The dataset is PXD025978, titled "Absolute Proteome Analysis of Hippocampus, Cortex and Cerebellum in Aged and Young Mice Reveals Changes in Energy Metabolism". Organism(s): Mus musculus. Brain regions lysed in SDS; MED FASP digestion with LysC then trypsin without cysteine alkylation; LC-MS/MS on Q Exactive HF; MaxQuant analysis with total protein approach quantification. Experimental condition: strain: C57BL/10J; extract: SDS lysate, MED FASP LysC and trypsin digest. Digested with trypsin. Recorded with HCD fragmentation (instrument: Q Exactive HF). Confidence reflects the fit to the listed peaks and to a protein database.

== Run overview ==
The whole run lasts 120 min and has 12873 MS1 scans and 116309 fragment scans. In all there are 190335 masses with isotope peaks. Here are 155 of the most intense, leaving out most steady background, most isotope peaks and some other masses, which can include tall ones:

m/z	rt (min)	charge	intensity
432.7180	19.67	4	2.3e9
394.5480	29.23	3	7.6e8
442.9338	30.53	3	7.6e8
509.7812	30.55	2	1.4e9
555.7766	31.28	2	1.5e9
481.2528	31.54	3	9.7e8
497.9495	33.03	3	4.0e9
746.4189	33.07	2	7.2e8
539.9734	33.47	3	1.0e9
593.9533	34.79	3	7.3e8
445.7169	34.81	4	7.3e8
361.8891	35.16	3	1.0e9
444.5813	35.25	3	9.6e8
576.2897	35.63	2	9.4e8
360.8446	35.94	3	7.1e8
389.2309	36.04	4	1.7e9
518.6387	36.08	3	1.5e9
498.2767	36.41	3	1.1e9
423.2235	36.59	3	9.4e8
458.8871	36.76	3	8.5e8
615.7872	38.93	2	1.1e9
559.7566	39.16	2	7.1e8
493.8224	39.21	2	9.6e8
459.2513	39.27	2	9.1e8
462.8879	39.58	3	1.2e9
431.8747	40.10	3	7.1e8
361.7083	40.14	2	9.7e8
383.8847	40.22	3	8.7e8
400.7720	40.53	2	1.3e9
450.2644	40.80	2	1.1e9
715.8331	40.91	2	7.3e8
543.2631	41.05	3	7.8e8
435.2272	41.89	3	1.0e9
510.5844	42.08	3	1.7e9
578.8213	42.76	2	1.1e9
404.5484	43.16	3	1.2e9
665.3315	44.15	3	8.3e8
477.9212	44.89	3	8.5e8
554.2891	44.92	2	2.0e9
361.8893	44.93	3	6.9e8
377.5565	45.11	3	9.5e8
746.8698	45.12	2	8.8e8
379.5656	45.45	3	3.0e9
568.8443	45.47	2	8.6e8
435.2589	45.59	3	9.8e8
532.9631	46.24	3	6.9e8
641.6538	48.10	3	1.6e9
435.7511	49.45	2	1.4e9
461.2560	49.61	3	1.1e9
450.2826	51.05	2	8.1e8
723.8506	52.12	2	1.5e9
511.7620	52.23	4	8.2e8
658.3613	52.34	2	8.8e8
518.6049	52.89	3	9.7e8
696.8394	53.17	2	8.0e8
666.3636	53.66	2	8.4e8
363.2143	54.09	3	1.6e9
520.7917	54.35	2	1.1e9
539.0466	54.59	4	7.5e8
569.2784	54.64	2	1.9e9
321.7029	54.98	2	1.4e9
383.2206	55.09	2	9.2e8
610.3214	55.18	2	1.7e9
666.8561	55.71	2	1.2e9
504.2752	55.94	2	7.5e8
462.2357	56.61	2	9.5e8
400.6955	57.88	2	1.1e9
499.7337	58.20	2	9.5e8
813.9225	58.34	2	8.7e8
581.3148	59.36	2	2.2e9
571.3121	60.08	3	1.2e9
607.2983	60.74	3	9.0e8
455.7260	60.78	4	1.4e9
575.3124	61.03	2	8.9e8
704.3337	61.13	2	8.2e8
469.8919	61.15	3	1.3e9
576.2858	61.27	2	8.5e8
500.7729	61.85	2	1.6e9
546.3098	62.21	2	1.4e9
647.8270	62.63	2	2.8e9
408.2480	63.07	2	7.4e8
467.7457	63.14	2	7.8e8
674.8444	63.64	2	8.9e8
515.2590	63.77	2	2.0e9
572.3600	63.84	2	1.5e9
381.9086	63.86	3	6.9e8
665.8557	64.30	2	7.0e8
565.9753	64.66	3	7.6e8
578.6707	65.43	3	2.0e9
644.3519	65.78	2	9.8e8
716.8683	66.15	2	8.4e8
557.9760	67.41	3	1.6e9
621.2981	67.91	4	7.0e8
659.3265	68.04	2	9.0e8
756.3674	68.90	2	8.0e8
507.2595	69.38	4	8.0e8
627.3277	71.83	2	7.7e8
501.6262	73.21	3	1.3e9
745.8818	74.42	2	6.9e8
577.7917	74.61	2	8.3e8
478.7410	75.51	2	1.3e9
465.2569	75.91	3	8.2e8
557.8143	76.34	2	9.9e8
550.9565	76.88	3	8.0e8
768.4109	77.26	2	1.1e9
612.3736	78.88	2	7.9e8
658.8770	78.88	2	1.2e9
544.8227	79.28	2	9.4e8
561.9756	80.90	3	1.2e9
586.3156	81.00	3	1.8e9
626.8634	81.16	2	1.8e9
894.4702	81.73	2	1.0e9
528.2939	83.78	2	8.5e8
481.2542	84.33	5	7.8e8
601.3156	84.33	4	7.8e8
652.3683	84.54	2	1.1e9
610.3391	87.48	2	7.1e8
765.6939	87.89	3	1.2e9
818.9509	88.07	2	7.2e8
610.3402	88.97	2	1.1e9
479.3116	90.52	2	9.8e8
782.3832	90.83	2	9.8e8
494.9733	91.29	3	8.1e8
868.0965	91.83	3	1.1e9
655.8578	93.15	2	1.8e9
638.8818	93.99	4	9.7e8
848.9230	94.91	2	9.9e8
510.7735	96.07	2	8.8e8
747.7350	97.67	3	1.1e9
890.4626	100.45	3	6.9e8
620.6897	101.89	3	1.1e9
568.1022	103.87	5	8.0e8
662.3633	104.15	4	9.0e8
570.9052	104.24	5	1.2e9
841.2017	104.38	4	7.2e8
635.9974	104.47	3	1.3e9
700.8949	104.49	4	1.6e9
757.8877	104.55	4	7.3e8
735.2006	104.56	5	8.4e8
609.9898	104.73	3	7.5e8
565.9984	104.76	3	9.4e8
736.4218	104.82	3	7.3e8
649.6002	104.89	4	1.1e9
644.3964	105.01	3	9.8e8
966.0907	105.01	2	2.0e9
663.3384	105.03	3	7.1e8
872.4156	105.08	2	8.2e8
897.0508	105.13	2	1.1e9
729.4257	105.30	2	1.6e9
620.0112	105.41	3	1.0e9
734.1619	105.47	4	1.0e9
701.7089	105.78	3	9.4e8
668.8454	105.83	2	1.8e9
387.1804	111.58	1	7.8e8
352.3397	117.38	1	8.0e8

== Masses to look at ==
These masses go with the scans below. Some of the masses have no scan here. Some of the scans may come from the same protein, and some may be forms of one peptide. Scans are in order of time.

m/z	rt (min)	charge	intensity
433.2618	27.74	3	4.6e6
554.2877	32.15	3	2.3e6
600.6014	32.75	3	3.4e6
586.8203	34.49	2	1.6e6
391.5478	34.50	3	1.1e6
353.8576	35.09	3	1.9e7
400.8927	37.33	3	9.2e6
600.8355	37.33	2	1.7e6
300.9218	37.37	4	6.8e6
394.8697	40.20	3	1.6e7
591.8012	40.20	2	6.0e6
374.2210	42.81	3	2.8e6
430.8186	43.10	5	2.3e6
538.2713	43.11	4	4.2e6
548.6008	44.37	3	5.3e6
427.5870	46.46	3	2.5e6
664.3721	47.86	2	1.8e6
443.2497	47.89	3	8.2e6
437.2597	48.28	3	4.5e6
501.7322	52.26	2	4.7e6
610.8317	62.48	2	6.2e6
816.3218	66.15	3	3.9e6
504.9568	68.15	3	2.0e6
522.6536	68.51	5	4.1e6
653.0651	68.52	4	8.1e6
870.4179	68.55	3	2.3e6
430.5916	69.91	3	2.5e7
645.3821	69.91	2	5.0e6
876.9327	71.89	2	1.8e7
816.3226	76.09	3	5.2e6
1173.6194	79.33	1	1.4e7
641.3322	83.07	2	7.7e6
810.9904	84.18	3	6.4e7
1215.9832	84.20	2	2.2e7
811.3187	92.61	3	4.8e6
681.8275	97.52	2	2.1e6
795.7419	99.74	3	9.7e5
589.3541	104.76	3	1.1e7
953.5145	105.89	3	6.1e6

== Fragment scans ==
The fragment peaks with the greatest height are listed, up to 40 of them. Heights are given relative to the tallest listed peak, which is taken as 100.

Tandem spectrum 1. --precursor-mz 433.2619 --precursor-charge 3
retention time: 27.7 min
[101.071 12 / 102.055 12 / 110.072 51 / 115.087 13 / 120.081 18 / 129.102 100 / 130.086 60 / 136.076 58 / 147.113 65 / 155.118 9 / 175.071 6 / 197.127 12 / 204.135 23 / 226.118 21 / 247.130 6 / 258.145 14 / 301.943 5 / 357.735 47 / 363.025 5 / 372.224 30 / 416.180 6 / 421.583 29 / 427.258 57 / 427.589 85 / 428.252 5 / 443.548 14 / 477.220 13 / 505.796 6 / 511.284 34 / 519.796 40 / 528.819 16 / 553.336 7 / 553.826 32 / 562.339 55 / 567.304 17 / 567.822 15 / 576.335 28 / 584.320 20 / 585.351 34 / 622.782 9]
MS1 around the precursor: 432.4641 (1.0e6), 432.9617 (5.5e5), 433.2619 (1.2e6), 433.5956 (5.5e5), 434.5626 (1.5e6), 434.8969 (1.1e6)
Top candidate: QLGREVRAQLK [98%]
Labelled peaks:
* 101.07 = a1
* 102.06 = imm. E
* 129.10 = y1-H2O
* 130.09 = y1-NH3
* 147.11 = y1
* 357.74 = y6++
* 427.26 = precursor-H2O+++
* 427.59 = precursor-NH3+++
* 511.28 = b9-NH3++
* 519.80 = b9++
* 528.82 = y9++
* 567.82 = b10-NH3++
* 576.34 = b10++
* 584.32 = b5
* 585.35 = y10++

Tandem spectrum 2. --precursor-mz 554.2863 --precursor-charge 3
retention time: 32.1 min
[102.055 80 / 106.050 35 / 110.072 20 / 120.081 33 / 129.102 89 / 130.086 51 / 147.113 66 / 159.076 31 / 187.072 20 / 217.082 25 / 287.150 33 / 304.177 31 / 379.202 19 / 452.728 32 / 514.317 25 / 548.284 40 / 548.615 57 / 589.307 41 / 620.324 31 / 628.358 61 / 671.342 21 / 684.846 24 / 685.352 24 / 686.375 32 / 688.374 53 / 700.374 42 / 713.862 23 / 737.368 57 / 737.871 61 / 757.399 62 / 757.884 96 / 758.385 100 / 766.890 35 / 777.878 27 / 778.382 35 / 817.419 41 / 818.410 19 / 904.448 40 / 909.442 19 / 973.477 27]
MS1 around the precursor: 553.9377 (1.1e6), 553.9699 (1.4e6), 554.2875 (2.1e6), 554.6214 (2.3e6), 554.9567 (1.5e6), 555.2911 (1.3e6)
Top candidate: FRPLNESEVNRGDK [99%]
Labelled peaks:
* 102.06 = imm. E
* 120.08 = imm. F
* 129.10 = y1-H2O
* 130.09 = y1-NH3
* 147.11 = y1
* 217.08 = int(ES)
* 287.15 = b2-NH3
* 304.18 = b2
* 379.20 = b6++
* 452.73 = y8++
* 514.32 = b4
* 548.28 = precursor-H2O+++
* 548.62 = precursor-NH3+++
* 589.31 = y5
* 628.36 = b5
* 671.34 = y6-NH3
* 688.37 = y6
* 757.40 = b6
* 817.42 = y7
* 904.45 = y8
* 973.48 = b8

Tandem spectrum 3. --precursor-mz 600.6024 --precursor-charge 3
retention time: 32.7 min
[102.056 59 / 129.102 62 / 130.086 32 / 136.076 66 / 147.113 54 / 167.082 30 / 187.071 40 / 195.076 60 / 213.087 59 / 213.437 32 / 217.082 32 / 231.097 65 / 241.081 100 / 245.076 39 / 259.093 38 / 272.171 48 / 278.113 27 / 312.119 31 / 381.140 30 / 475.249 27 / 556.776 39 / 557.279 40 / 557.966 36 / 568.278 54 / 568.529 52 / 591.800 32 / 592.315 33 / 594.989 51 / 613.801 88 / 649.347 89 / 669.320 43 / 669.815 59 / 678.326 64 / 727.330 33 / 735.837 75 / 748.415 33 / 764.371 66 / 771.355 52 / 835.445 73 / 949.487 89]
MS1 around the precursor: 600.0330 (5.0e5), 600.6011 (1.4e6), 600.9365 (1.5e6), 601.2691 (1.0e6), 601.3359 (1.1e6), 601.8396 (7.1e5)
Top candidate: EEADENYNSVNTRMK [99%]
Labelled peaks:
* 102.06 = a1
* 129.10 = y1-H2O
* 130.09 = y1-NH3
* 136.08 = imm. Y
* 147.11 = y1
* 187.07 = int(AD)
* 217.08 = int(DE-CO)
* 231.10 = a2
* 241.08 = b2-H2O
* 245.08 = int(DE)
* 259.09 = b2
* 278.11 = int(NY)
* 312.12 = b3-H2O
* 475.25 = y8++
* 556.78 = y9++
* 557.28 = y9++ isotope
* 613.80 = y10++
* 649.35 = y5
* 669.32 = y11-H2O++
* 669.82 = y11-NH3++
* 678.33 = y11++
* 727.33 = y12-NH3++
* 735.84 = y12++
* 748.42 = y6
* 771.36 = y13++
* 835.45 = y7
* 949.49 = y8

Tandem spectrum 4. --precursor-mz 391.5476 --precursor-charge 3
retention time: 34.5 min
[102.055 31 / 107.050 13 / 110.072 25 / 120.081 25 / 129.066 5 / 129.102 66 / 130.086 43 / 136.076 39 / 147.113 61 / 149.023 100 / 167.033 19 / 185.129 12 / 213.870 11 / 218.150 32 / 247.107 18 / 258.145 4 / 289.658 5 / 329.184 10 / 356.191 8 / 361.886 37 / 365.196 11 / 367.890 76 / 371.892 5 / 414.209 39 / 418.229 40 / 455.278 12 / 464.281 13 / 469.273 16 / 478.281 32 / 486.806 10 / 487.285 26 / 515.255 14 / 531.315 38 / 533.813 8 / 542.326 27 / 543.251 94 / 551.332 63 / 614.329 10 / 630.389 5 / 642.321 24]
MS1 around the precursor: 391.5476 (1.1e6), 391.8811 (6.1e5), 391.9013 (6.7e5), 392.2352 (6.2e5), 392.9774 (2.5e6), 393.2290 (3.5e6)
Top candidate: RAADEVLAEAK [99%]
Labelled peaks:
* 102.06 = imm. E
* 129.10 = y1-H2O
* 130.09 = y1-NH3
* 147.11 = y1
* 218.15 = y2
* 329.18 = y3-H2O
* 414.21 = b4
* 418.23 = y4
* 515.26 = a5
* 531.32 = y5
* 543.25 = b5
* 614.33 = a6
* 630.39 = y6
* 642.32 = b6

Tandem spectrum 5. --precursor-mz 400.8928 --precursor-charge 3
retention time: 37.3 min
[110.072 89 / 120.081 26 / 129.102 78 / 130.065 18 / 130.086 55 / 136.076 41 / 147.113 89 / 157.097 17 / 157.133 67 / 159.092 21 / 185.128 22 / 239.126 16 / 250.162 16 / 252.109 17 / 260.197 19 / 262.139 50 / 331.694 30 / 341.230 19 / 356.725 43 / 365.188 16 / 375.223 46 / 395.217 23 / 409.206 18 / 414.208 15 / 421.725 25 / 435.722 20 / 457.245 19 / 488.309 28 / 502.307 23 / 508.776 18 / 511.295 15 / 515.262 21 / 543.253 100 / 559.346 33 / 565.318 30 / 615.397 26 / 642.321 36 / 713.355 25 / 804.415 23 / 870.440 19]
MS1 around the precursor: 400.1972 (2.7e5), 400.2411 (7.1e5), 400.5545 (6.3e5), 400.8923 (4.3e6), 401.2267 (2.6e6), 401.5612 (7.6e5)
Top candidate: AREGEVAIIDK [99%]
Labelled peaks:
* 129.10 = y1-H2O
* 130.09 = y1-NH3
* 147.11 = y1
* 157.13 = int(AI-CO)
* 185.13 = int(AI)
* 262.14 = y2
* 375.22 = y3
* 395.22 = precursor-NH3+++
* 414.21 = b4
* 488.31 = y4
* 543.25 = b5
* 559.35 = y5
* 565.32 = y10++
* 642.32 = b6
* 713.36 = b7

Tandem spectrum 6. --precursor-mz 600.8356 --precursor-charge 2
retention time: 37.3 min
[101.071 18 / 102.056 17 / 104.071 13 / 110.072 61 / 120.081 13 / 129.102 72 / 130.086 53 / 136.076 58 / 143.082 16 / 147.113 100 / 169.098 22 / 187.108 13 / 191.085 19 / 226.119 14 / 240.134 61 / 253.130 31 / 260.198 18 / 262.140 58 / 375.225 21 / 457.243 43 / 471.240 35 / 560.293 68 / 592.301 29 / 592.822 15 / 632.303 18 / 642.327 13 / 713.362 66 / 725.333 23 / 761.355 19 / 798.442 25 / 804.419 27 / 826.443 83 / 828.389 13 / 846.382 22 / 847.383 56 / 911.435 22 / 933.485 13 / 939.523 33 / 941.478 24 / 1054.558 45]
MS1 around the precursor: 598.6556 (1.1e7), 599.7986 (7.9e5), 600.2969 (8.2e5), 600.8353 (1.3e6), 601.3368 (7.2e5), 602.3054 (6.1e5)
The same neutral mass as scan 5, in a different charge state and at about the same time. The peaks in common include scan 5's b6, b7, y1, y2 and y3.
Top candidate: AREGEVAIIDK [99%]
Labelled peaks:
* 102.06 = imm. E
* 129.10 = y1-H2O
* 130.09 = y1-NH3
* 147.11 = y1
* 262.14 = y2
* 375.23 = y3
* 642.33 = b6
* 713.36 = b7
* 826.44 = b8
* 939.52 = b9
* 1054.56 = b10

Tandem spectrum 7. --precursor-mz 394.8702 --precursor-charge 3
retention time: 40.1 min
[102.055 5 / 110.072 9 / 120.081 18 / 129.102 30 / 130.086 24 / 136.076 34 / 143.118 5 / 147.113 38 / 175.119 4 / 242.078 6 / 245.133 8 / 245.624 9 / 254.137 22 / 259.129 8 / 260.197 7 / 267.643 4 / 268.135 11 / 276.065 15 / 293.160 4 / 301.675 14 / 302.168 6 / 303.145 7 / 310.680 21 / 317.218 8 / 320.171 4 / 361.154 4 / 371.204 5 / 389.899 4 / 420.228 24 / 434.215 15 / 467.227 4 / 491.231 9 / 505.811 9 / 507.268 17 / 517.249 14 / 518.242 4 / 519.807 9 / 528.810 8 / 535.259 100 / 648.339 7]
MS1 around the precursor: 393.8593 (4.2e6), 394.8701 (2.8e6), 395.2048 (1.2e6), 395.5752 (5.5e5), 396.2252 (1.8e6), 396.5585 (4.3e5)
Top candidate: YRNTLDCGLK [99%]
Labelled peaks:
* 129.10 = y1-H2O
* 130.09 = y1-NH3
* 136.08 = imm. Y
* 147.11 = y1
* 259.13 = b4-H2O++
* 260.20 = y2
* 268.14 = b4++
* 276.07 = int(DCG)
* 303.15 = b2-NH3
* 317.22 = y3
* 320.17 = b2
* 420.23 = y4
* 434.22 = b3
* 507.27 = a4
* 517.25 = b4-H2O
* 518.24 = b4-NH3
* 535.26 = b4

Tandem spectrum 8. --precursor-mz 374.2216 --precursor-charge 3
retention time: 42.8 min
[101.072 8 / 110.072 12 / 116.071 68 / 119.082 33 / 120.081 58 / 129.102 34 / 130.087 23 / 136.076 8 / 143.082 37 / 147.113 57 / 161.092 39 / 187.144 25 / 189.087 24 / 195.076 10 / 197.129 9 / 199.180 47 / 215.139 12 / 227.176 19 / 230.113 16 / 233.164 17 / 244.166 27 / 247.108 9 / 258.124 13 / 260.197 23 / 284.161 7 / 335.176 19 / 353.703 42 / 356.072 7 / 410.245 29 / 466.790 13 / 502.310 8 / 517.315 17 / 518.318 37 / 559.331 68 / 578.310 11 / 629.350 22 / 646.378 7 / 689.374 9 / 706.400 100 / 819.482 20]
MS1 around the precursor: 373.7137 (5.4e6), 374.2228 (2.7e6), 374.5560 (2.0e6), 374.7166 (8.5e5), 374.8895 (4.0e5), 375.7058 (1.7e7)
Top candidate: STLLFGQRAK [99%]
Labelled peaks:
* 101.07 = imm. Q
* 120.08 = imm. F
* 129.10 = y1-H2O
* 130.09 = y1-NH3
* 147.11 = y1
* 161.09 = a2
* 187.14 = int(TL-CO)
* 189.09 = b2
* 197.13 = int(TL-H2O)
* 199.18 = int(LL-CO)
* 215.14 = int(TL)
* 227.18 = int(LL)
* 284.16 = b3-H2O
* 353.70 = y6++
* 410.25 = y7++
* 466.79 = y8++
* 502.31 = y4
* 517.32 = y9++
* 559.33 = y5
* 689.37 = y6-NH3
* 706.40 = y6
* 819.48 = y7

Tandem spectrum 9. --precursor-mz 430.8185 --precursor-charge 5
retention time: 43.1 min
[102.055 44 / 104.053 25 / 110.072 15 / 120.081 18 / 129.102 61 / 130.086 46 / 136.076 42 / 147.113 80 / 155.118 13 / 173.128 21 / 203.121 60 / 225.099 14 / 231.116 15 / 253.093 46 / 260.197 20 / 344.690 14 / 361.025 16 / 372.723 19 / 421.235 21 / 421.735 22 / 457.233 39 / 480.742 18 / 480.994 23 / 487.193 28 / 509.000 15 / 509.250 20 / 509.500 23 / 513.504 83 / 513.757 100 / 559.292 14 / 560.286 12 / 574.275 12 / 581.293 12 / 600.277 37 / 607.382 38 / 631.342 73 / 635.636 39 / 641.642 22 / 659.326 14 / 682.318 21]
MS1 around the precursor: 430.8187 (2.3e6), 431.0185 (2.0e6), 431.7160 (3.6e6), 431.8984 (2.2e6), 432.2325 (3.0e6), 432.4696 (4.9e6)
Top candidate: VMCRFRPLNESEVNRGDK [90%]
Labelled peaks:
* 102.06 = imm. E
* 104.05 = imm. M
* 120.08 = imm. F
* 129.10 = y1-H2O
* 130.09 = y1-NH3
* 147.11 = y1
* 203.12 = a2
* 231.12 = b2
* 344.69 = y6++
* 559.29 = b9++
* 574.28 = y10++

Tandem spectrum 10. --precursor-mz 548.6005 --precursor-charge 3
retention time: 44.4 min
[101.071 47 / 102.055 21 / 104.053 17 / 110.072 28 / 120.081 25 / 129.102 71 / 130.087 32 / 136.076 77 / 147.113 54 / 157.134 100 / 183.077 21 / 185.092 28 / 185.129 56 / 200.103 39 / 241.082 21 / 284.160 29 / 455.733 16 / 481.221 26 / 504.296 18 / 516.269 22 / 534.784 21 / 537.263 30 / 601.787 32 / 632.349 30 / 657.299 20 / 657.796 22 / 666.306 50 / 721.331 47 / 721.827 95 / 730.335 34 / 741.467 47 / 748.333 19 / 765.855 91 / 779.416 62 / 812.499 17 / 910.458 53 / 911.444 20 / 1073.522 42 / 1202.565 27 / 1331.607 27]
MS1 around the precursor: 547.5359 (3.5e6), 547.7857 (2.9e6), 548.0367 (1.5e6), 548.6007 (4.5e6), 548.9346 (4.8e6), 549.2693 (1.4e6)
Top candidate: IAQEEYMFQRNSK [99%]
Labelled peaks:
* 101.07 = imm. Q
* 102.06 = imm. E
* 104.05 = imm. M
* 120.08 = imm. F
* 129.10 = y1-H2O
* 130.09 = y1-NH3
* 136.08 = imm. Y
* 147.11 = y1
* 157.13 = a2
* 185.13 = b2
* 200.10 = int(AQ)
* 455.73 = y7++
* 537.26 = y8++
* 601.79 = y9++
* 632.35 = y5
* 657.30 = y10-H2O++
* 657.80 = y10-NH3++
* 666.31 = y10++
* 721.33 = y11-H2O++
* 721.83 = y11-NH3++
* 730.34 = y11++
* 765.86 = y12++
* 779.42 = y6
* 910.46 = y7
* 1073.52 = y8
* 1202.57 = y9
* 1331.61 = y10

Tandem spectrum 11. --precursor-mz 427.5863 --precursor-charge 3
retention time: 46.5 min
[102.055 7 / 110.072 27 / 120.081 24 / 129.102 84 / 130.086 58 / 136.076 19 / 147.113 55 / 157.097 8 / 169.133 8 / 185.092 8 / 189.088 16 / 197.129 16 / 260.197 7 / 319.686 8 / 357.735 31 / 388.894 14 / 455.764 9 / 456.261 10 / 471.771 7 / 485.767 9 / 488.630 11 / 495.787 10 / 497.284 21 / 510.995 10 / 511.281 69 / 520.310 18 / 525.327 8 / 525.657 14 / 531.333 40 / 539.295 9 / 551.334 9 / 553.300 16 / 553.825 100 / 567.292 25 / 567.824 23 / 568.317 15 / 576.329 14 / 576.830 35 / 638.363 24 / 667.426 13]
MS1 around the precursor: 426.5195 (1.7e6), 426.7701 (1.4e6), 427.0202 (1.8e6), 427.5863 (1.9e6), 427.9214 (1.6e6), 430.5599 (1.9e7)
Relative to scan 1, this peptide measures about 17.03 Da lighter. Shared peaks include scan 1's y1 and y6++. Moved by the same mass, divided by the ion's charge: scan 1's b5 to 567.29, b9++ to 511.28, b10++ to 567.82.
Top candidate: (pyro)-QLGREVRAQLK [90%]
Labelled peaks:
* 102.06 = imm. E
* 129.10 = y1-H2O
* 130.09 = y1-NH3
* 147.11 = y1
* 197.13 = a2
* 260.20 = y2
* 357.74 = y6++
* 511.28 = b9++
* 520.31 = y9-NH3++
* 539.30 = a5
* 567.29 = b5
* 567.82 = b10++

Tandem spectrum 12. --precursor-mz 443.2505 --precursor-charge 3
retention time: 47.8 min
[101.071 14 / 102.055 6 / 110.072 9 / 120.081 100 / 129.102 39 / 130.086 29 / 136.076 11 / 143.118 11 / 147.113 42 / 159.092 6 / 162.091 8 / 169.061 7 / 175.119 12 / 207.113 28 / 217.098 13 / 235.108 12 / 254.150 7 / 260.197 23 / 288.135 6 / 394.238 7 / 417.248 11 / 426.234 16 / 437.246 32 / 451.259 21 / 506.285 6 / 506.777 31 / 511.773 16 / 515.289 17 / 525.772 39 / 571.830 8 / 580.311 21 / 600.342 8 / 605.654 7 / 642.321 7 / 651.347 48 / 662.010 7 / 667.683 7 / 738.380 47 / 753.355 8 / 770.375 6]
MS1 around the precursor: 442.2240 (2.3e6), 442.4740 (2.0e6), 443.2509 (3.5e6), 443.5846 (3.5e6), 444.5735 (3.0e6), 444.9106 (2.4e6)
Top candidate: QGLQNLREEIK [99%]
Labelled peaks:
* 101.07 = a1
* 102.06 = imm. E
* 129.10 = y1-H2O
* 130.09 = y1-NH3
* 147.11 = y1
* 169.06 = b2-NH3
* 260.20 = y2
* 394.24 = y6++
* 437.25 = precursor-H2O+++
* 451.26 = y7++
* 506.29 = y8-H2O++
* 506.78 = y8-NH3++
* 515.29 = y8++
* 525.77 = b9-H2O++
* 571.83 = y9++
* 600.34 = y10++

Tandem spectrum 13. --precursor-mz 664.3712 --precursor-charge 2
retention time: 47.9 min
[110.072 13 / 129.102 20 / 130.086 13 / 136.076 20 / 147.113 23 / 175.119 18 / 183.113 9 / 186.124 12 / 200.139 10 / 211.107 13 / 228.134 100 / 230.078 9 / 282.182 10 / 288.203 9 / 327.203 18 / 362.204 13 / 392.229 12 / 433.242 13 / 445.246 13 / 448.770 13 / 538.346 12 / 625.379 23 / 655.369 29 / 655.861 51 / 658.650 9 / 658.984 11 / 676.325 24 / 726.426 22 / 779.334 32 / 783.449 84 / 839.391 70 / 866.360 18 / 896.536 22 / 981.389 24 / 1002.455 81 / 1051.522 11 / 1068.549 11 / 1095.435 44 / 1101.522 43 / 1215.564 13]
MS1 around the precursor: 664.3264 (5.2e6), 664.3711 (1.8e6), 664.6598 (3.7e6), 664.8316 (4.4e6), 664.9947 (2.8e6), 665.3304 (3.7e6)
Top candidate: QGLQNLREEIK [60%]
Labelled peaks:
* 129.10 = y1-H2O
* 130.09 = y1-NH3
* 147.11 = y1
* 655.37 = precursor-H2O++
* 655.86 = precursor-NH3++
* 1051.52 = b9-NH3
* 1068.55 = b9
Likely interfering peptide: INVYYNEATGGK, charge 2, m/z 664.83; its peaks: b2 228.13, b3 327.20, y4 362.20, y5 433.24, y7 676.33, y8 839.39, y9 1002.46, y10 1101.52, y11 1215.56

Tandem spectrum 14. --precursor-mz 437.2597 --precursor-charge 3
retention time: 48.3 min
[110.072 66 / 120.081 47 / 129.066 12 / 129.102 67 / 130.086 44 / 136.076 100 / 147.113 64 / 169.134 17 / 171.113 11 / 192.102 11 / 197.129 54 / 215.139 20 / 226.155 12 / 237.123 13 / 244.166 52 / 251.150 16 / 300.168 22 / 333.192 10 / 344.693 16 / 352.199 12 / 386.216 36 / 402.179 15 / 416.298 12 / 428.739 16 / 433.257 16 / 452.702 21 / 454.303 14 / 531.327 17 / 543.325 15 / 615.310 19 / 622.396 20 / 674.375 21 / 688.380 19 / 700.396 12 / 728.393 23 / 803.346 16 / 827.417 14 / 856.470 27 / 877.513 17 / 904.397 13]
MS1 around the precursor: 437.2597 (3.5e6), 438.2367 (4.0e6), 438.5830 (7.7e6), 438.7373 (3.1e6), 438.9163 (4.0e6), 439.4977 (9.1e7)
Top candidate: PVVHPSAPAPLPK [99%]
Labelled peaks:
* 110.07 = imm. H
* 129.10 = y1-H2O
* 130.09 = y1-NH3
* 147.11 = y1
* 169.13 = a2
* 197.13 = b2
* 226.16 = y2-H2O
* 244.17 = y2
* 300.17 = b6-H2O++
* 344.69 = b7++
* 428.74 = b9++
* 433.26 = b4
* 454.30 = y4
* 622.40 = y6
* 688.38 = b7
* 856.47 = b9
* 877.51 = y9

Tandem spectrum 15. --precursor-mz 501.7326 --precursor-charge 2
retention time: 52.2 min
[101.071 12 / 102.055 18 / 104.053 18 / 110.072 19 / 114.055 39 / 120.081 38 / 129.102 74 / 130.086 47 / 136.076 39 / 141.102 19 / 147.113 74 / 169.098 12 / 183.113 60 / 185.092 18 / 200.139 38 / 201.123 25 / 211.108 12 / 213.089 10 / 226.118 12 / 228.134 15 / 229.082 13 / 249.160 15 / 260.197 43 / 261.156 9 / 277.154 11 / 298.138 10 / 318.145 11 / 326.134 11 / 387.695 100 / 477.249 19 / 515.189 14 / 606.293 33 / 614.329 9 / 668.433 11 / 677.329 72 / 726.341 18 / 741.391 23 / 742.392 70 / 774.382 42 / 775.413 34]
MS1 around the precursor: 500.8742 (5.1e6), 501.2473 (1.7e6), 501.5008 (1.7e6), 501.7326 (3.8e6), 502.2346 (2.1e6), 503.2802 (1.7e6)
Top candidate: (ac)-ADPAECNIK [99%]
Labelled peaks:
* 102.06 = imm. E
* 114.06 = b1
* 129.10 = y1-H2O
* 130.09 = y1-NH3
* 141.10 = int(PA-CO)
* 147.11 = y1
* 169.10 = int(PA)
* 185.09 = int(DP-CO)
* 200.14 = int(NI-CO)
* 213.09 = int(DP)
* 228.13 = int(NI)
* 229.08 = b2
* 260.20 = y2
* 298.14 = a3
* 326.13 = b3
* 387.70 = y7++
* 477.25 = y4
* 515.19 = int(PAECN)
* 606.29 = y5
* 677.33 = y6
* 774.38 = y7

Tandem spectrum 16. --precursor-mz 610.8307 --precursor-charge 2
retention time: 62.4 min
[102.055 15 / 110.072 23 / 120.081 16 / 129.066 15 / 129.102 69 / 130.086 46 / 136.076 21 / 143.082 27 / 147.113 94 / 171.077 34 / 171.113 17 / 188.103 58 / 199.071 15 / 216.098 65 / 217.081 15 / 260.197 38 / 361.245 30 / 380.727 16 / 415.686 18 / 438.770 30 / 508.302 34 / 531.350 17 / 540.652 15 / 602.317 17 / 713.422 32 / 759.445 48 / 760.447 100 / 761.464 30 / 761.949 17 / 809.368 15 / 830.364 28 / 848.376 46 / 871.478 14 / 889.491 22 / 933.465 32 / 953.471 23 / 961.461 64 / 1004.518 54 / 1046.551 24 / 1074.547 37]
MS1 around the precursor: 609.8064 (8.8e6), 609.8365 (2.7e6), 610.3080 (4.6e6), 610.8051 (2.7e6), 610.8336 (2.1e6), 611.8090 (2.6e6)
Top candidate: RAAEMMASLLK [90%]
Labelled peaks:
* 102.06 = imm. E
* 129.10 = y1-H2O
* 130.09 = y1-NH3
* 147.11 = y1
* 260.20 = y2
* 415.69 = b8-H2O++
* 531.35 = y5
* 602.32 = precursor-NH3++
* 830.36 = b8-H2O
* 848.38 = b8
* 933.47 = a9
* 961.46 = b9
* 1046.55 = a10
* 1074.55 = b10

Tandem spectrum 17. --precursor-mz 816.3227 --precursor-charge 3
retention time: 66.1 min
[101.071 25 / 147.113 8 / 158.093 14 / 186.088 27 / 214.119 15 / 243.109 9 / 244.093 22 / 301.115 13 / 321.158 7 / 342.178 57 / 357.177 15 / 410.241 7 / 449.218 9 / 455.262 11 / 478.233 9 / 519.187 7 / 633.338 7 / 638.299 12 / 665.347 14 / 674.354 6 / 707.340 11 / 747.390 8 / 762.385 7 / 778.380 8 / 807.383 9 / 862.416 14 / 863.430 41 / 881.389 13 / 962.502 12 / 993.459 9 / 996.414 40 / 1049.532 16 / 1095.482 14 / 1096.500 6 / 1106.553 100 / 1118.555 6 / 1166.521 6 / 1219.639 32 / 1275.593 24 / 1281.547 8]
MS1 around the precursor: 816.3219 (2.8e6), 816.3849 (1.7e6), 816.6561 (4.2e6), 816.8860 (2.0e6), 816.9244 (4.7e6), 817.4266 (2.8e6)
Top candidate: NADMSEDM(ox)QQDAVDCATQAMEK [90%]; else NADM(ox)SEDMQQDAVDCATQAMEK [10%]
The fragments leave the site open.
Labelled peaks, assuming the first:
* 101.07 = imm. Q
* 147.11 = y1
* 158.09 = a2
* 186.09 = b2
* 301.12 = b3
* 478.23 = y4
* 519.19 = b5
* 707.34 = y6
* 778.38 = y7
* 881.39 = y8
* 996.41 = y9
* 1095.48 = y10
* 1166.52 = y11
* 1281.55 = y12

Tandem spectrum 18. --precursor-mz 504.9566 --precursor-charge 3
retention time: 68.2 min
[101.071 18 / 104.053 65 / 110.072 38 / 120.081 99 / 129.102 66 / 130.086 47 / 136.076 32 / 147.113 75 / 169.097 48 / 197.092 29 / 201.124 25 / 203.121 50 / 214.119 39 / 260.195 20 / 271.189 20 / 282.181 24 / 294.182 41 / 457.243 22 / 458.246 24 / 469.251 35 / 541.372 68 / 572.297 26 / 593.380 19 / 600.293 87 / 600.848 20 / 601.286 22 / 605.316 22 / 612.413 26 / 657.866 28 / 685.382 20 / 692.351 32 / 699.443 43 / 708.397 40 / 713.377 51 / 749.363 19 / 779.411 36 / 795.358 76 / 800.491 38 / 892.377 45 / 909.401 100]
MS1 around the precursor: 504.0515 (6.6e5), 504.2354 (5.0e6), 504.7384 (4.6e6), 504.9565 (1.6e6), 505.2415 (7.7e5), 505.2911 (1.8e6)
Top candidate: RPQSMLTSAPALLK [99%]
Labelled peaks:
* 101.07 = imm. Q
* 104.05 = imm. M
* 129.10 = y1-H2O
* 130.09 = y1-NH3
* 147.11 = y1
* 260.20 = y2
* 271.19 = y5++
* 282.18 = int(PAL)
* 469.25 = b4
* 541.37 = y5
* 572.30 = a5
* 600.29 = b5
* 612.41 = y6
* 685.38 = a6
* 699.44 = y7
* 713.38 = b6
* 800.49 = y8

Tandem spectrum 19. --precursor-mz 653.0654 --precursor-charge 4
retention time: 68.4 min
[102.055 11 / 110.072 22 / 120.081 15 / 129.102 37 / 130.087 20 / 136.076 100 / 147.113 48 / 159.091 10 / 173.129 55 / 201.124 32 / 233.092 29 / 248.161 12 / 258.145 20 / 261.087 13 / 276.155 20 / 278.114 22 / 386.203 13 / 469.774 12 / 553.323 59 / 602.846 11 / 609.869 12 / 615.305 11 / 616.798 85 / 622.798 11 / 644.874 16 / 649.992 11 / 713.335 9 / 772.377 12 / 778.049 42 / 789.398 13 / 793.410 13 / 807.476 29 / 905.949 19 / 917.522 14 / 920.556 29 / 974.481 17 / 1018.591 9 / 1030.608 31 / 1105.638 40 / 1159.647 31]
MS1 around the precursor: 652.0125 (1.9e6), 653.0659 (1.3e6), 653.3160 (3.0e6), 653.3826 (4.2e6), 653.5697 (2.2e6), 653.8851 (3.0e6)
Top candidate: YNPTWHCIVGRNFGSYVTHETK [90%]
Labelled peaks:
* 102.06 = imm. E
* 110.07 = imm. H
* 120.08 = imm. F
* 129.10 = y1-H2O
* 130.09 = y1-NH3
* 136.08 = imm. Y
* 147.11 = y1
* 159.09 = imm. W
* 248.16 = y2
* 261.09 = b2-NH3
* 278.11 = b2
* 615.31 = y5
* 649.99 = y17+++
* 778.05 = y20+++
* 905.95 = y16++
* 974.48 = y17++
Likely interfering peptide: SLGQIYRVLEK, charge 2, m/z 653.38; its peaks: b2 201.12, b3 258.15, y2 276.16, b4 386.20, y6 807.48, b8 917.52, y7 920.56, b9 1030.61, y9 1105.64, b10 1159.65

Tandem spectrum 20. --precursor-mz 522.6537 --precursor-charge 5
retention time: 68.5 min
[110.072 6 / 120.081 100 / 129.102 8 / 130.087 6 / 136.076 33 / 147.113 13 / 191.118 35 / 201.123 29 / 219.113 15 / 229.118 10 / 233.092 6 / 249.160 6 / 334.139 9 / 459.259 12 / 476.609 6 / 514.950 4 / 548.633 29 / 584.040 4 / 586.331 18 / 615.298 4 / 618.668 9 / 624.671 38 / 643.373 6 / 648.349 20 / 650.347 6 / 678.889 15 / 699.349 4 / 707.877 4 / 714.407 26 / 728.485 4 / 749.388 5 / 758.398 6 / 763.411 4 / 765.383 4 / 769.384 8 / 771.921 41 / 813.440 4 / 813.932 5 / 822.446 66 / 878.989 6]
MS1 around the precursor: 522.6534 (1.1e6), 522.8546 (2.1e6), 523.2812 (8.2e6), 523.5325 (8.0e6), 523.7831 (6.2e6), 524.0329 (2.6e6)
Top candidate: YNPTWHCIVGRNFGSYVTHETK [60%]
Labelled peaks:
* 110.07 = imm. H
* 120.08 = imm. F
* 129.10 = y1-H2O
* 130.09 = y1-NH3
* 136.08 = imm. Y
* 147.11 = y1
* 615.30 = y5

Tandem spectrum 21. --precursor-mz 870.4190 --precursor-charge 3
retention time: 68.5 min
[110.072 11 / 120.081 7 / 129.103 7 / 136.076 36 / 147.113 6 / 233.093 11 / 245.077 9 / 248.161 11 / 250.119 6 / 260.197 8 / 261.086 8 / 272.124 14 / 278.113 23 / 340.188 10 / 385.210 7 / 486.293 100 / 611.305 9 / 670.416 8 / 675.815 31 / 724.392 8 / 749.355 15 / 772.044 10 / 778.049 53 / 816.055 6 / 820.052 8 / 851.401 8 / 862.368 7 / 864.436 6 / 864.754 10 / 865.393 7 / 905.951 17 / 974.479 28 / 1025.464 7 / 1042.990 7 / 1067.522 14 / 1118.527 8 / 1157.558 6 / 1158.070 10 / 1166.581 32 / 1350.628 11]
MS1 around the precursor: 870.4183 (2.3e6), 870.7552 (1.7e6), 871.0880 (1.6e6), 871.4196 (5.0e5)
Same neutral mass as scan 19, in a different charge state and at about the same time. The peaks in common include scan 19's b2, y1, y2, y16++, y17++ and y20+++.
Top candidate: YNPTWHCIVGRNFGSYVTHETK [90%]
Labelled peaks:
* 110.07 = imm. H
* 120.08 = imm. F
* 129.10 = y1-H2O
* 136.08 = imm. Y
* 147.11 = y1
* 248.16 = y2
* 250.12 = a2
* 261.09 = b2-NH3
* 278.11 = b2
* 778.05 = y20+++
* 905.95 = y16++
* 974.48 = y17++
* 1067.52 = y18++
* 1157.56 = y20-H2O++

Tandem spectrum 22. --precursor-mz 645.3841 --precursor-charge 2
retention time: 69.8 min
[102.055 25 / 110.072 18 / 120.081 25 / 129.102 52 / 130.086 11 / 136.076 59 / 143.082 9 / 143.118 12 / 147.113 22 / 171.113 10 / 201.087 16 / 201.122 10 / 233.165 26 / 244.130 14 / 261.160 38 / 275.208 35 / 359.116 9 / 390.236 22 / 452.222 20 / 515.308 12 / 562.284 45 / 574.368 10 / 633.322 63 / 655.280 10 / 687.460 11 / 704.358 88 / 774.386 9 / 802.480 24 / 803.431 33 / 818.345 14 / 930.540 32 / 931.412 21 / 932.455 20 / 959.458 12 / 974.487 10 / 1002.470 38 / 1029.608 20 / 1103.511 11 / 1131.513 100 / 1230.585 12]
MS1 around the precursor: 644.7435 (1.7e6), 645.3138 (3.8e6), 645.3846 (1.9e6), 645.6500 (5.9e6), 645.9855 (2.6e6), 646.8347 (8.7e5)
Top candidate: LFVQDLATRVK [99%]
Labelled peaks:
* 120.08 = imm. F
* 129.10 = y1-H2O
* 130.09 = y1-NH3
* 147.11 = y1
* 233.17 = a2
* 261.16 = b2
* 515.31 = y9++
* 574.37 = y5
* 687.46 = y6
* 802.48 = y7
* 930.54 = y8
* 1029.61 = y9
Likely interfering peptide: GDYYRYLAEVAAGDDKK, charge 3, m/z 645.32; its peaks: y2 275.21, y3 390.24, y5 562.28, y6 633.32, b5 655.28, y7 704.36, y8 803.43, b6 818.35, b8 1002.47, b9 1131.51, b10 1230.59

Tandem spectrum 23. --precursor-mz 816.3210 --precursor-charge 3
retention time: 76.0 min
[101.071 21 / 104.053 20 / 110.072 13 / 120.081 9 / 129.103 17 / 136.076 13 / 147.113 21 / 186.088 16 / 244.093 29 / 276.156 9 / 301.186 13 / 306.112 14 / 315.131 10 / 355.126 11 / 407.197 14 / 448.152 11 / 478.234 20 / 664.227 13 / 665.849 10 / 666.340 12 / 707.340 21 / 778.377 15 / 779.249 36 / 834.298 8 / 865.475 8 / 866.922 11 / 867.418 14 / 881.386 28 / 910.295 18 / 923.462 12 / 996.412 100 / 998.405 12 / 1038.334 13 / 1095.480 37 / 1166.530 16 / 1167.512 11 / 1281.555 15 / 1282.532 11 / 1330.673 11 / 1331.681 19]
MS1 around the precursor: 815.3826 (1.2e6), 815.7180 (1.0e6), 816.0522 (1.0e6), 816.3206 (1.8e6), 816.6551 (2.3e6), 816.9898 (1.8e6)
Same precursor as scan 17, but 10 min later. A modification may sit on another residue here, which would move the fragments between the two sites. Shared peaks include that scan's y4, y6, y7, y8, y9, y10, y11 and y12.
Top candidate: NADM(ox)SEDMQQDAVDCATQAMEK [99%]
Labelled peaks:
* 101.07 = imm. Q
* 104.05 = imm. M
* 129.10 = y1-H2O
* 147.11 = y1
* 186.09 = b2
* 244.09 = int(QD)
* 276.16 = y2
* 315.13 = int(QDA)
* 407.20 = y3
* 448.15 = b4
* 478.23 = y4
* 664.23 = b6
* 707.34 = y6
* 778.38 = y7
* 779.25 = b7
* 881.39 = y8
* 910.30 = b8
* 996.41 = y9
* 1095.48 = y10
* 1166.53 = y11
* 1281.56 = y12

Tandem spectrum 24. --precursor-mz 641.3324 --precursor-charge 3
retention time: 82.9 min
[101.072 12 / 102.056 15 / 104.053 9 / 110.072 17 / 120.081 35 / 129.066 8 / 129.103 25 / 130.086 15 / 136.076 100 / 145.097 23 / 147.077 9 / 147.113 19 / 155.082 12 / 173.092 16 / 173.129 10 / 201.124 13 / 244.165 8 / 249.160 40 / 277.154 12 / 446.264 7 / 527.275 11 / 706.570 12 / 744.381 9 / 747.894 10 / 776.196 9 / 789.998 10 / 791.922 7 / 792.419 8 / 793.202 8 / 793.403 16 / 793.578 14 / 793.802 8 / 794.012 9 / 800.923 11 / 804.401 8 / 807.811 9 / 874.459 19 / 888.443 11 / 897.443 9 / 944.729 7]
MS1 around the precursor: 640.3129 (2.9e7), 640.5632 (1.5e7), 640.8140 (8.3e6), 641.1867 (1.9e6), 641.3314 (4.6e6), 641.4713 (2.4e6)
Top candidate: SSFLIMWRRPEEWGK [85%]
Labelled peaks:
* 102.06 = imm. E
* 104.05 = imm. M
* 120.08 = imm. F
* 129.10 = y1-H2O
* 130.09 = y1-NH3
* 147.08 = a2
* 147.11 = y1
* 744.38 = y11++
* 791.92 = y12-H2O++
* 792.42 = y12-NH3++
* 800.92 = y12++
* 874.46 = y13++
* 888.44 = b14++

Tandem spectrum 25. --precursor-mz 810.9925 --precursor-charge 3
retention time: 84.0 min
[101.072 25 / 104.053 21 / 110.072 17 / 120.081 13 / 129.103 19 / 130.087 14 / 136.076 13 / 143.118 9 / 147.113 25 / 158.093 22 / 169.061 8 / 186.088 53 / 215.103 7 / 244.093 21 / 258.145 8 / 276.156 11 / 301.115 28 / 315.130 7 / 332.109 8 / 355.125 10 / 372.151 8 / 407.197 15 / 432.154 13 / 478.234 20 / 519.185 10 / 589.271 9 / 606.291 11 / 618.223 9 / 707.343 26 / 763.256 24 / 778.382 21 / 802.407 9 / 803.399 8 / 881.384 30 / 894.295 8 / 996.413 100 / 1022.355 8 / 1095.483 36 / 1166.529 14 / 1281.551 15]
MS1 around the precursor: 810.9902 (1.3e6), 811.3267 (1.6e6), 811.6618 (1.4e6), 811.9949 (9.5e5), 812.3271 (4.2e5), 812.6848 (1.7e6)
Relative to scan 23, the neutral mass is about 15.99 Da lighter. The peaks in common include that scan's y4, y6, y7, y8, y9, y10, y11 and y12. Shifted by that mass: scan 23's b7 to 763.26, b8 to 894.30.
Top candidate: NADMSEDMQQDAVDCATQAMEK [99%]
Labelled peaks:
* 101.07 = imm. Q
* 104.05 = imm. M
* 129.10 = y1-H2O
* 130.09 = y1-NH3
* 147.11 = y1
* 158.09 = a2
* 169.06 = b2-NH3
* 186.09 = b2
* 215.10 = int(VD)
* 244.09 = int(QD)
* 258.15 = y2-H2O
* 276.16 = y2
* 301.12 = b3
* 315.13 = int(QDA)
* 332.11 = int(SED)
* 372.15 = int(QQD)
* 407.20 = y3
* 432.15 = b4
* 478.23 = y4
* 519.19 = b5
* 589.27 = y5-NH3
* 606.29 = y5
* 707.34 = y6
* 763.26 = b7
* 778.38 = y7
* 881.38 = y8
* 894.30 = b8
* 996.41 = y9
* 1022.36 = b9
* 1095.48 = y10
* 1166.53 = y11
* 1281.55 = y12

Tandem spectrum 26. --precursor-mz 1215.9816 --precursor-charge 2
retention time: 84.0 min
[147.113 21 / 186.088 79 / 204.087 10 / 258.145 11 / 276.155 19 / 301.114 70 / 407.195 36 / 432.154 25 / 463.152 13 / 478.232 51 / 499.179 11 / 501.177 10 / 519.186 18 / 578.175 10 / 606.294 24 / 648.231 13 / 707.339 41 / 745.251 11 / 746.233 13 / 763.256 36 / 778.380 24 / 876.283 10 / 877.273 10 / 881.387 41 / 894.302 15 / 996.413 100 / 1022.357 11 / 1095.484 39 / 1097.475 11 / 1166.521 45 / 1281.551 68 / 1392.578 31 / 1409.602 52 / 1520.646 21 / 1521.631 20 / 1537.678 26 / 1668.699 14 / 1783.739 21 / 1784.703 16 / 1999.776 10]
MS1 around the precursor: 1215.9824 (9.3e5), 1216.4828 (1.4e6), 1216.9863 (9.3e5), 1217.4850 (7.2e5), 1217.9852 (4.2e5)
The same neutral mass as scan 25, at another charge and at about the same time. Shared peaks include that scan's y5, y6, y7, y8, y9, y10, y11 and y12.
Top candidate: NADMSEDMQQDAVDCATQAMEK [99%]
Labelled peaks:
* 147.11 = y1
* 186.09 = b2
* 258.15 = y2-H2O
* 276.16 = y2
* 301.11 = b3
* 407.20 = y3
* 432.15 = b4
* 463.15 = int(DMSE)
* 478.23 = y4
* 501.18 = b5-H2O
* 519.19 = b5
* 606.29 = y5
* 648.23 = b6
* 707.34 = y6
* 745.25 = b7-H2O
* 746.23 = b7-NH3
* 763.26 = b7
* 778.38 = y7
* 876.28 = b8-H2O
* 877.27 = b8-NH3
* 881.39 = y8
* 894.30 = b8
* 996.41 = y9
* 1022.36 = b9
* 1095.48 = y10
* 1166.52 = y11
* 1281.55 = y12
* 1392.58 = y13-NH3
* 1409.60 = y13
* 1520.65 = y14-NH3
* 1537.68 = y14
* 1668.70 = y15
* 1783.74 = y16
* 1999.78 = y18

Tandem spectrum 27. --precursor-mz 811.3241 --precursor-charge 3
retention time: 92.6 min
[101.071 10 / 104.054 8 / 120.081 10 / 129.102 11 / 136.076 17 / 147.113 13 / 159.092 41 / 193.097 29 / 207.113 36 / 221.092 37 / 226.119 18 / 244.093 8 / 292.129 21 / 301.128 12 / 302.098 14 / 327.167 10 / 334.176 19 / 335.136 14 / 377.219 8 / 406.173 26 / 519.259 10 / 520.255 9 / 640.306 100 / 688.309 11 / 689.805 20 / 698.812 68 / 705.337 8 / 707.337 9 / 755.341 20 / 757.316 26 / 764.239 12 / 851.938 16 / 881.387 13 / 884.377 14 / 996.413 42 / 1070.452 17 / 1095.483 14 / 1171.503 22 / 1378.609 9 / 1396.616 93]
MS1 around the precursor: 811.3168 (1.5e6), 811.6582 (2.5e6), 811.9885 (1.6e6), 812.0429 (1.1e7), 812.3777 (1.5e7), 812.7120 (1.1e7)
Relative to scan 25, this peptide measures about 0.99 Da heavier. Shared peaks include scan 25's y1, y6, y8, y9 and y10. Moved by the same mass: scan 25's b7 to 764.24.
Top candidate: N(deam)ADMSEDMQQDAVDCATQAMEK [75%]; else NADMSEDMQQDAVDCATQAMEK as its M+1 isotope [10%]
A deamidated peptide is hard to tell from a heavier isotope of the unmodified one.
Labelled peaks, assuming the first:
* 101.07 = imm. Q
* 104.05 = imm. M
* 129.10 = y1-H2O
* 147.11 = y1
* 302.10 = b3
* 707.34 = y6
* 764.24 = b7
* 881.39 = y8
* 996.41 = y9
* 1095.48 = y10

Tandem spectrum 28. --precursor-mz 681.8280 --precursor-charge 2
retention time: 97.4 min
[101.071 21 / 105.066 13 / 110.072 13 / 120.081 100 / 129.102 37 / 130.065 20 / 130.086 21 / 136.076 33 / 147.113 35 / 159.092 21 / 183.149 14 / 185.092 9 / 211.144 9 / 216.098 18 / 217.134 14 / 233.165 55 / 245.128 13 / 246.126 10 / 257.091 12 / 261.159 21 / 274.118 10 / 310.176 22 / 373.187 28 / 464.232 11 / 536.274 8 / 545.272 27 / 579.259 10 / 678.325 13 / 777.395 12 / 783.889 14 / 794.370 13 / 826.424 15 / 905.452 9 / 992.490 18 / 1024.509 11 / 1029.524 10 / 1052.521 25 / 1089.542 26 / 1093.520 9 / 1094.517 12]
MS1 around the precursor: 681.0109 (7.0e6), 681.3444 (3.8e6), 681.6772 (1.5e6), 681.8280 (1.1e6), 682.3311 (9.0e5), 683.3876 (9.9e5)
Top candidate: WSPSQVVDWMK [99%]
Labelled peaks:
* 101.07 = imm. Q
* 129.10 = y1-H2O
* 130.09 = y1-NH3
* 147.11 = y1
* 159.09 = imm. W
* 246.13 = a2
* 274.12 = b2
* 464.23 = y3
* 545.27 = y9++
* 579.26 = y4
* 678.33 = y5
* 777.40 = y6
* 905.45 = y7
* 992.49 = y8
* 1089.54 = y9

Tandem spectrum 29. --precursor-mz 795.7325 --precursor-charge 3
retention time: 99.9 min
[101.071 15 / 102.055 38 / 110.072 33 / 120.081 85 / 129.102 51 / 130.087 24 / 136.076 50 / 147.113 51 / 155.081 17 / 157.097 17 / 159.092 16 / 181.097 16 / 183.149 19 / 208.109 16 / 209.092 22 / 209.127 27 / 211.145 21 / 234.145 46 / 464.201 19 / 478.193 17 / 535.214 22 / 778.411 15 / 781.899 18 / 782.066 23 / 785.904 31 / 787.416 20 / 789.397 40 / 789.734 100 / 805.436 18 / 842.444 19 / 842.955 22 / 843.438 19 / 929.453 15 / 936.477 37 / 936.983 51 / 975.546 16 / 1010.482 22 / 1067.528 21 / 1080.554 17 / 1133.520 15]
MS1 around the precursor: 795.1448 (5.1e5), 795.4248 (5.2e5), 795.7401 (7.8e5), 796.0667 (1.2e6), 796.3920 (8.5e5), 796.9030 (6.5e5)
Top candidate: QPEGTGMIDEEFTVARLYISK as its M+1 isotope [90%]
Labelled peaks:
* 101.07 = a1
* 102.06 = imm. E
* 120.08 = imm. F
* 129.10 = y1-H2O
* 130.09 = y1-NH3
* 136.08 = imm. Y
* 147.11 = y1
* 208.11 = b2-H2O
* 209.09 = b2-NH3
* 234.15 = y2
* 785.90 = y13++
* 789.40 = precursor-H2O+++
* 789.73 = precursor-NH3+++
* 842.44 = y14++
* 936.48 = y16++
* 936.98 = y16++ isotope
* 1010.48 = b18-H2O++

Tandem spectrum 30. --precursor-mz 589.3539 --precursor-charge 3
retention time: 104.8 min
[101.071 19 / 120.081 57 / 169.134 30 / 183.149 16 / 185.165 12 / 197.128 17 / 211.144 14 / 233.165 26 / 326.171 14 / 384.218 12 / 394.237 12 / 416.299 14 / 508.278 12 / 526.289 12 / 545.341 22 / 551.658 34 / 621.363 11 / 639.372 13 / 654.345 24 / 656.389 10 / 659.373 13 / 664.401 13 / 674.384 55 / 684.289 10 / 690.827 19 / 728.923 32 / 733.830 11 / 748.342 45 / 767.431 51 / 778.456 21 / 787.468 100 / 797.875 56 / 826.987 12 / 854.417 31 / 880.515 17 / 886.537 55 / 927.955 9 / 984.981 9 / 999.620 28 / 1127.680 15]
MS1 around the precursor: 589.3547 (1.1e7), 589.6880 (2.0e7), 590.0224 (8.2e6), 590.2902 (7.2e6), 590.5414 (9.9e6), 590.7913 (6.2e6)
Top candidate: LPVESIQIVLEELRK [99%]
Labelled peaks:
* 101.07 = imm. Q
* 169.13 = int(PV-CO)
* 183.15 = a2
* 197.13 = int(PV)
* 211.14 = b2
* 326.17 = int(PVE)
* 394.24 = y6++
* 416.30 = y3
* 508.28 = b5-H2O
* 526.29 = b5
* 545.34 = y4
* 551.66 = y14+++
* 621.36 = b6-H2O
* 639.37 = b6
* 654.35 = int(PVESIQ)
* 664.40 = y11++
* 674.38 = y5
* 728.92 = y12++
* 767.43 = b7
* 778.46 = y13++
* 787.47 = y6
* 826.99 = y14++
* 880.52 = b8
* 886.54 = y7
* 999.62 = y8
* 1127.68 = y9

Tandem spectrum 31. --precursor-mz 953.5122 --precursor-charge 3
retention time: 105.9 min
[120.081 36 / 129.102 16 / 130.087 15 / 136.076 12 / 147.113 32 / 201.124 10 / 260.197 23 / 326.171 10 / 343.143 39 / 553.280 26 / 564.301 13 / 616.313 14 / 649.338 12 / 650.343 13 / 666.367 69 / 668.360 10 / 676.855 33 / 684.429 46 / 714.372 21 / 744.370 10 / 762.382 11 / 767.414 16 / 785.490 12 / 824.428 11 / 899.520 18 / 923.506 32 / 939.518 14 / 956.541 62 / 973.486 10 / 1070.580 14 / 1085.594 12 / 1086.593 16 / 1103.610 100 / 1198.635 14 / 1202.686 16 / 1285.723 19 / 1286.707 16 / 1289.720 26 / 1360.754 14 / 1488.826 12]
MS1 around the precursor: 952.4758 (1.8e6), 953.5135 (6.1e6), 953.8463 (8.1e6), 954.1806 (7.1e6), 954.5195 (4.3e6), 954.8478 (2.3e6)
Top candidate: PMNPLITGVFGATAGAASVFGNTPLDVIK [99%]
Labelled peaks:
* 120.08 = imm. F
* 129.10 = y1-H2O
* 130.09 = y1-NH3
* 147.11 = y1
* 260.20 = y2
* 326.17 = int(PLD)
* 343.14 = b3
* 553.28 = b5
* 649.34 = b6-NH3
* 666.37 = b6
* 684.43 = y6
* 767.41 = b7
* 785.49 = y7
* 824.43 = b8
* 899.52 = y8
* 923.51 = b9
* 939.52 = y9-NH3
* 956.54 = y9
* 1070.58 = b10
* 1085.59 = y10-H2O
* 1086.59 = y10-NH3
* 1103.61 = y10
* 1198.64 = b12
* 1202.69 = y11
* 1289.72 = y12
* 1360.75 = y13
* 1488.83 = y15

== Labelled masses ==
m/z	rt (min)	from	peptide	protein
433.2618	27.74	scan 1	QLGREVRAQLK	Stx4
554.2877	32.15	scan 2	FRPLNESEVNRGDK	Kif5b
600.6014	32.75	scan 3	EEADENYNSVNTRMK	Stx4
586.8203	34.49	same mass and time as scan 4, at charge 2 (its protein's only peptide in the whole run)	RAADEVLAEAK	Cdc73 (rests on one peptide)
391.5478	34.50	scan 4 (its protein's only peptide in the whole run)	RAADEVLAEAK	Cdc73 (rests on one peptide)
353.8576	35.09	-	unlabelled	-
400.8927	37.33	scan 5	AREGEVAIIDK	Cnksr2
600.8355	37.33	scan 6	AREGEVAIIDK	Cnksr2
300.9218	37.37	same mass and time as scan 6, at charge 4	AREGEVAIIDK	Cnksr2
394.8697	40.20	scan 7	YRNTLDCGLK	Slc25a1
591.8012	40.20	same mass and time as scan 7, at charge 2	YRNTLDCGLK	Slc25a1
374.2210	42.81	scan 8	STLLFGQRAK	Kif5b
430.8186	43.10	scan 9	VMCRFRPLNESEVNRGDK	Kif5b
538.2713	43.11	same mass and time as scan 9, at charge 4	VMCRFRPLNESEVNRGDK	Kif5b
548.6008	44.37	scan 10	IAQEEYMFQRNSK	Cnksr2
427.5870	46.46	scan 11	(pyro)-QLGREVRAQLK	Stx4
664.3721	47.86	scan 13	QGLQNLREEIK (uncertain)	Stx4, if the peptide is right
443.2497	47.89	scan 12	QGLQNLREEIK	Stx4
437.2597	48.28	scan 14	PVVHPSAPAPLPK	Clip3
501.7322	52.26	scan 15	(ac)-ADPAECNIK	Kif5b
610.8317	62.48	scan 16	RAAEMMASLLK	Kif5b
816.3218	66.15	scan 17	NADMSEDM(ox)QQDAVDCATQAMEK (site uncertain)	Dynll2
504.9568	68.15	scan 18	RPQSMLTSAPALLK	Cnksr2
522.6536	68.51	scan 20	YNPTWHCIVGRNFGSYVTHETK (uncertain)	Dynll2 (or a close relative), if the peptide is right
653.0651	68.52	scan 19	YNPTWHCIVGRNFGSYVTHETK	Dynll2 (or a close relative)
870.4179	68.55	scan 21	YNPTWHCIVGRNFGSYVTHETK	Dynll2 (or a close relative)
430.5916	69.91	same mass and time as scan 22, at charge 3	LFVQDLATRVK	Kif5b
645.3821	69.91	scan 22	LFVQDLATRVK	Kif5b
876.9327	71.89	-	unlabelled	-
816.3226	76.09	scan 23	NADM(ox)SEDMQQDAVDCATQAMEK	Dynll2
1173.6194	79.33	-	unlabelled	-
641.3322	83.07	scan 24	SSFLIMWRRPEEWGK	Vps25
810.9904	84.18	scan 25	NADMSEDMQQDAVDCATQAMEK	Dynll2
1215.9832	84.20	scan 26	NADMSEDMQQDAVDCATQAMEK	Dynll2
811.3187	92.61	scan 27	N(deam)ADMSEDMQQDAVDCATQAMEK (uncertain)	Dynll2
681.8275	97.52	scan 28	WSPSQVVDWMK	Cnksr2
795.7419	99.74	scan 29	QPEGTGMIDEEFTVARLYISK as its M+1 isotope	Kif5b
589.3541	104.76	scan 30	LPVESIQIVLEELRK	Vps25
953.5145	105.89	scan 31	PMNPLITGVFGATAGAASVFGNTPLDVIK	Slc25a1

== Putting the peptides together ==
- Scans 1, 3, 11 and 12: 3 peptides of Syntaxin-4 (Stx4, P70452). These scans cover residues 81-102 and 109-123 of its 298 residues. Scan 13 may belong here too.
- Scans 2, 8, 9, 15, 16, 22 and 29: 7 peptides of Kinesin-1 heavy chain (Kif5b, Q61768). These scans cover residues 2-28, 314-323, 550-560, 576-596 and 802-812 of its 963 residues.
- Scans 5, 6, 10, 18 and 28: 4 peptides of Connector enhancer of kinase suppressor of ras 2 (Cnksr2, Q80YA9). These scans cover residues 11-21, 296-309, 477-489 and 962-972 of its 1032 residues.
- Scans 7 and 31: 2 peptides of Tricarboxylate transport protein, mitochondrial (Slc25a1, Q8JZU2). These scans cover residues 217-245 and 256-265 of its 311 residues.
- Scans 17, 19, 21, 23, 25, 26 and 27: 2 peptides of Dynein light chain 2, cytoplasmic (Dynll2, Q9D0M5). These scans cover residues 10-31 and 50-71 of its 89 residues. 1 of the peptides could also come from a close relative. Scan 20 may belong here too.
- Scans 24 and 30: 2 peptides of Vacuolar protein-sorting-associated protein 25 (Vps25, Q9CQ80). These scans cover residues 69-83 and 95-109 of its 176 residues.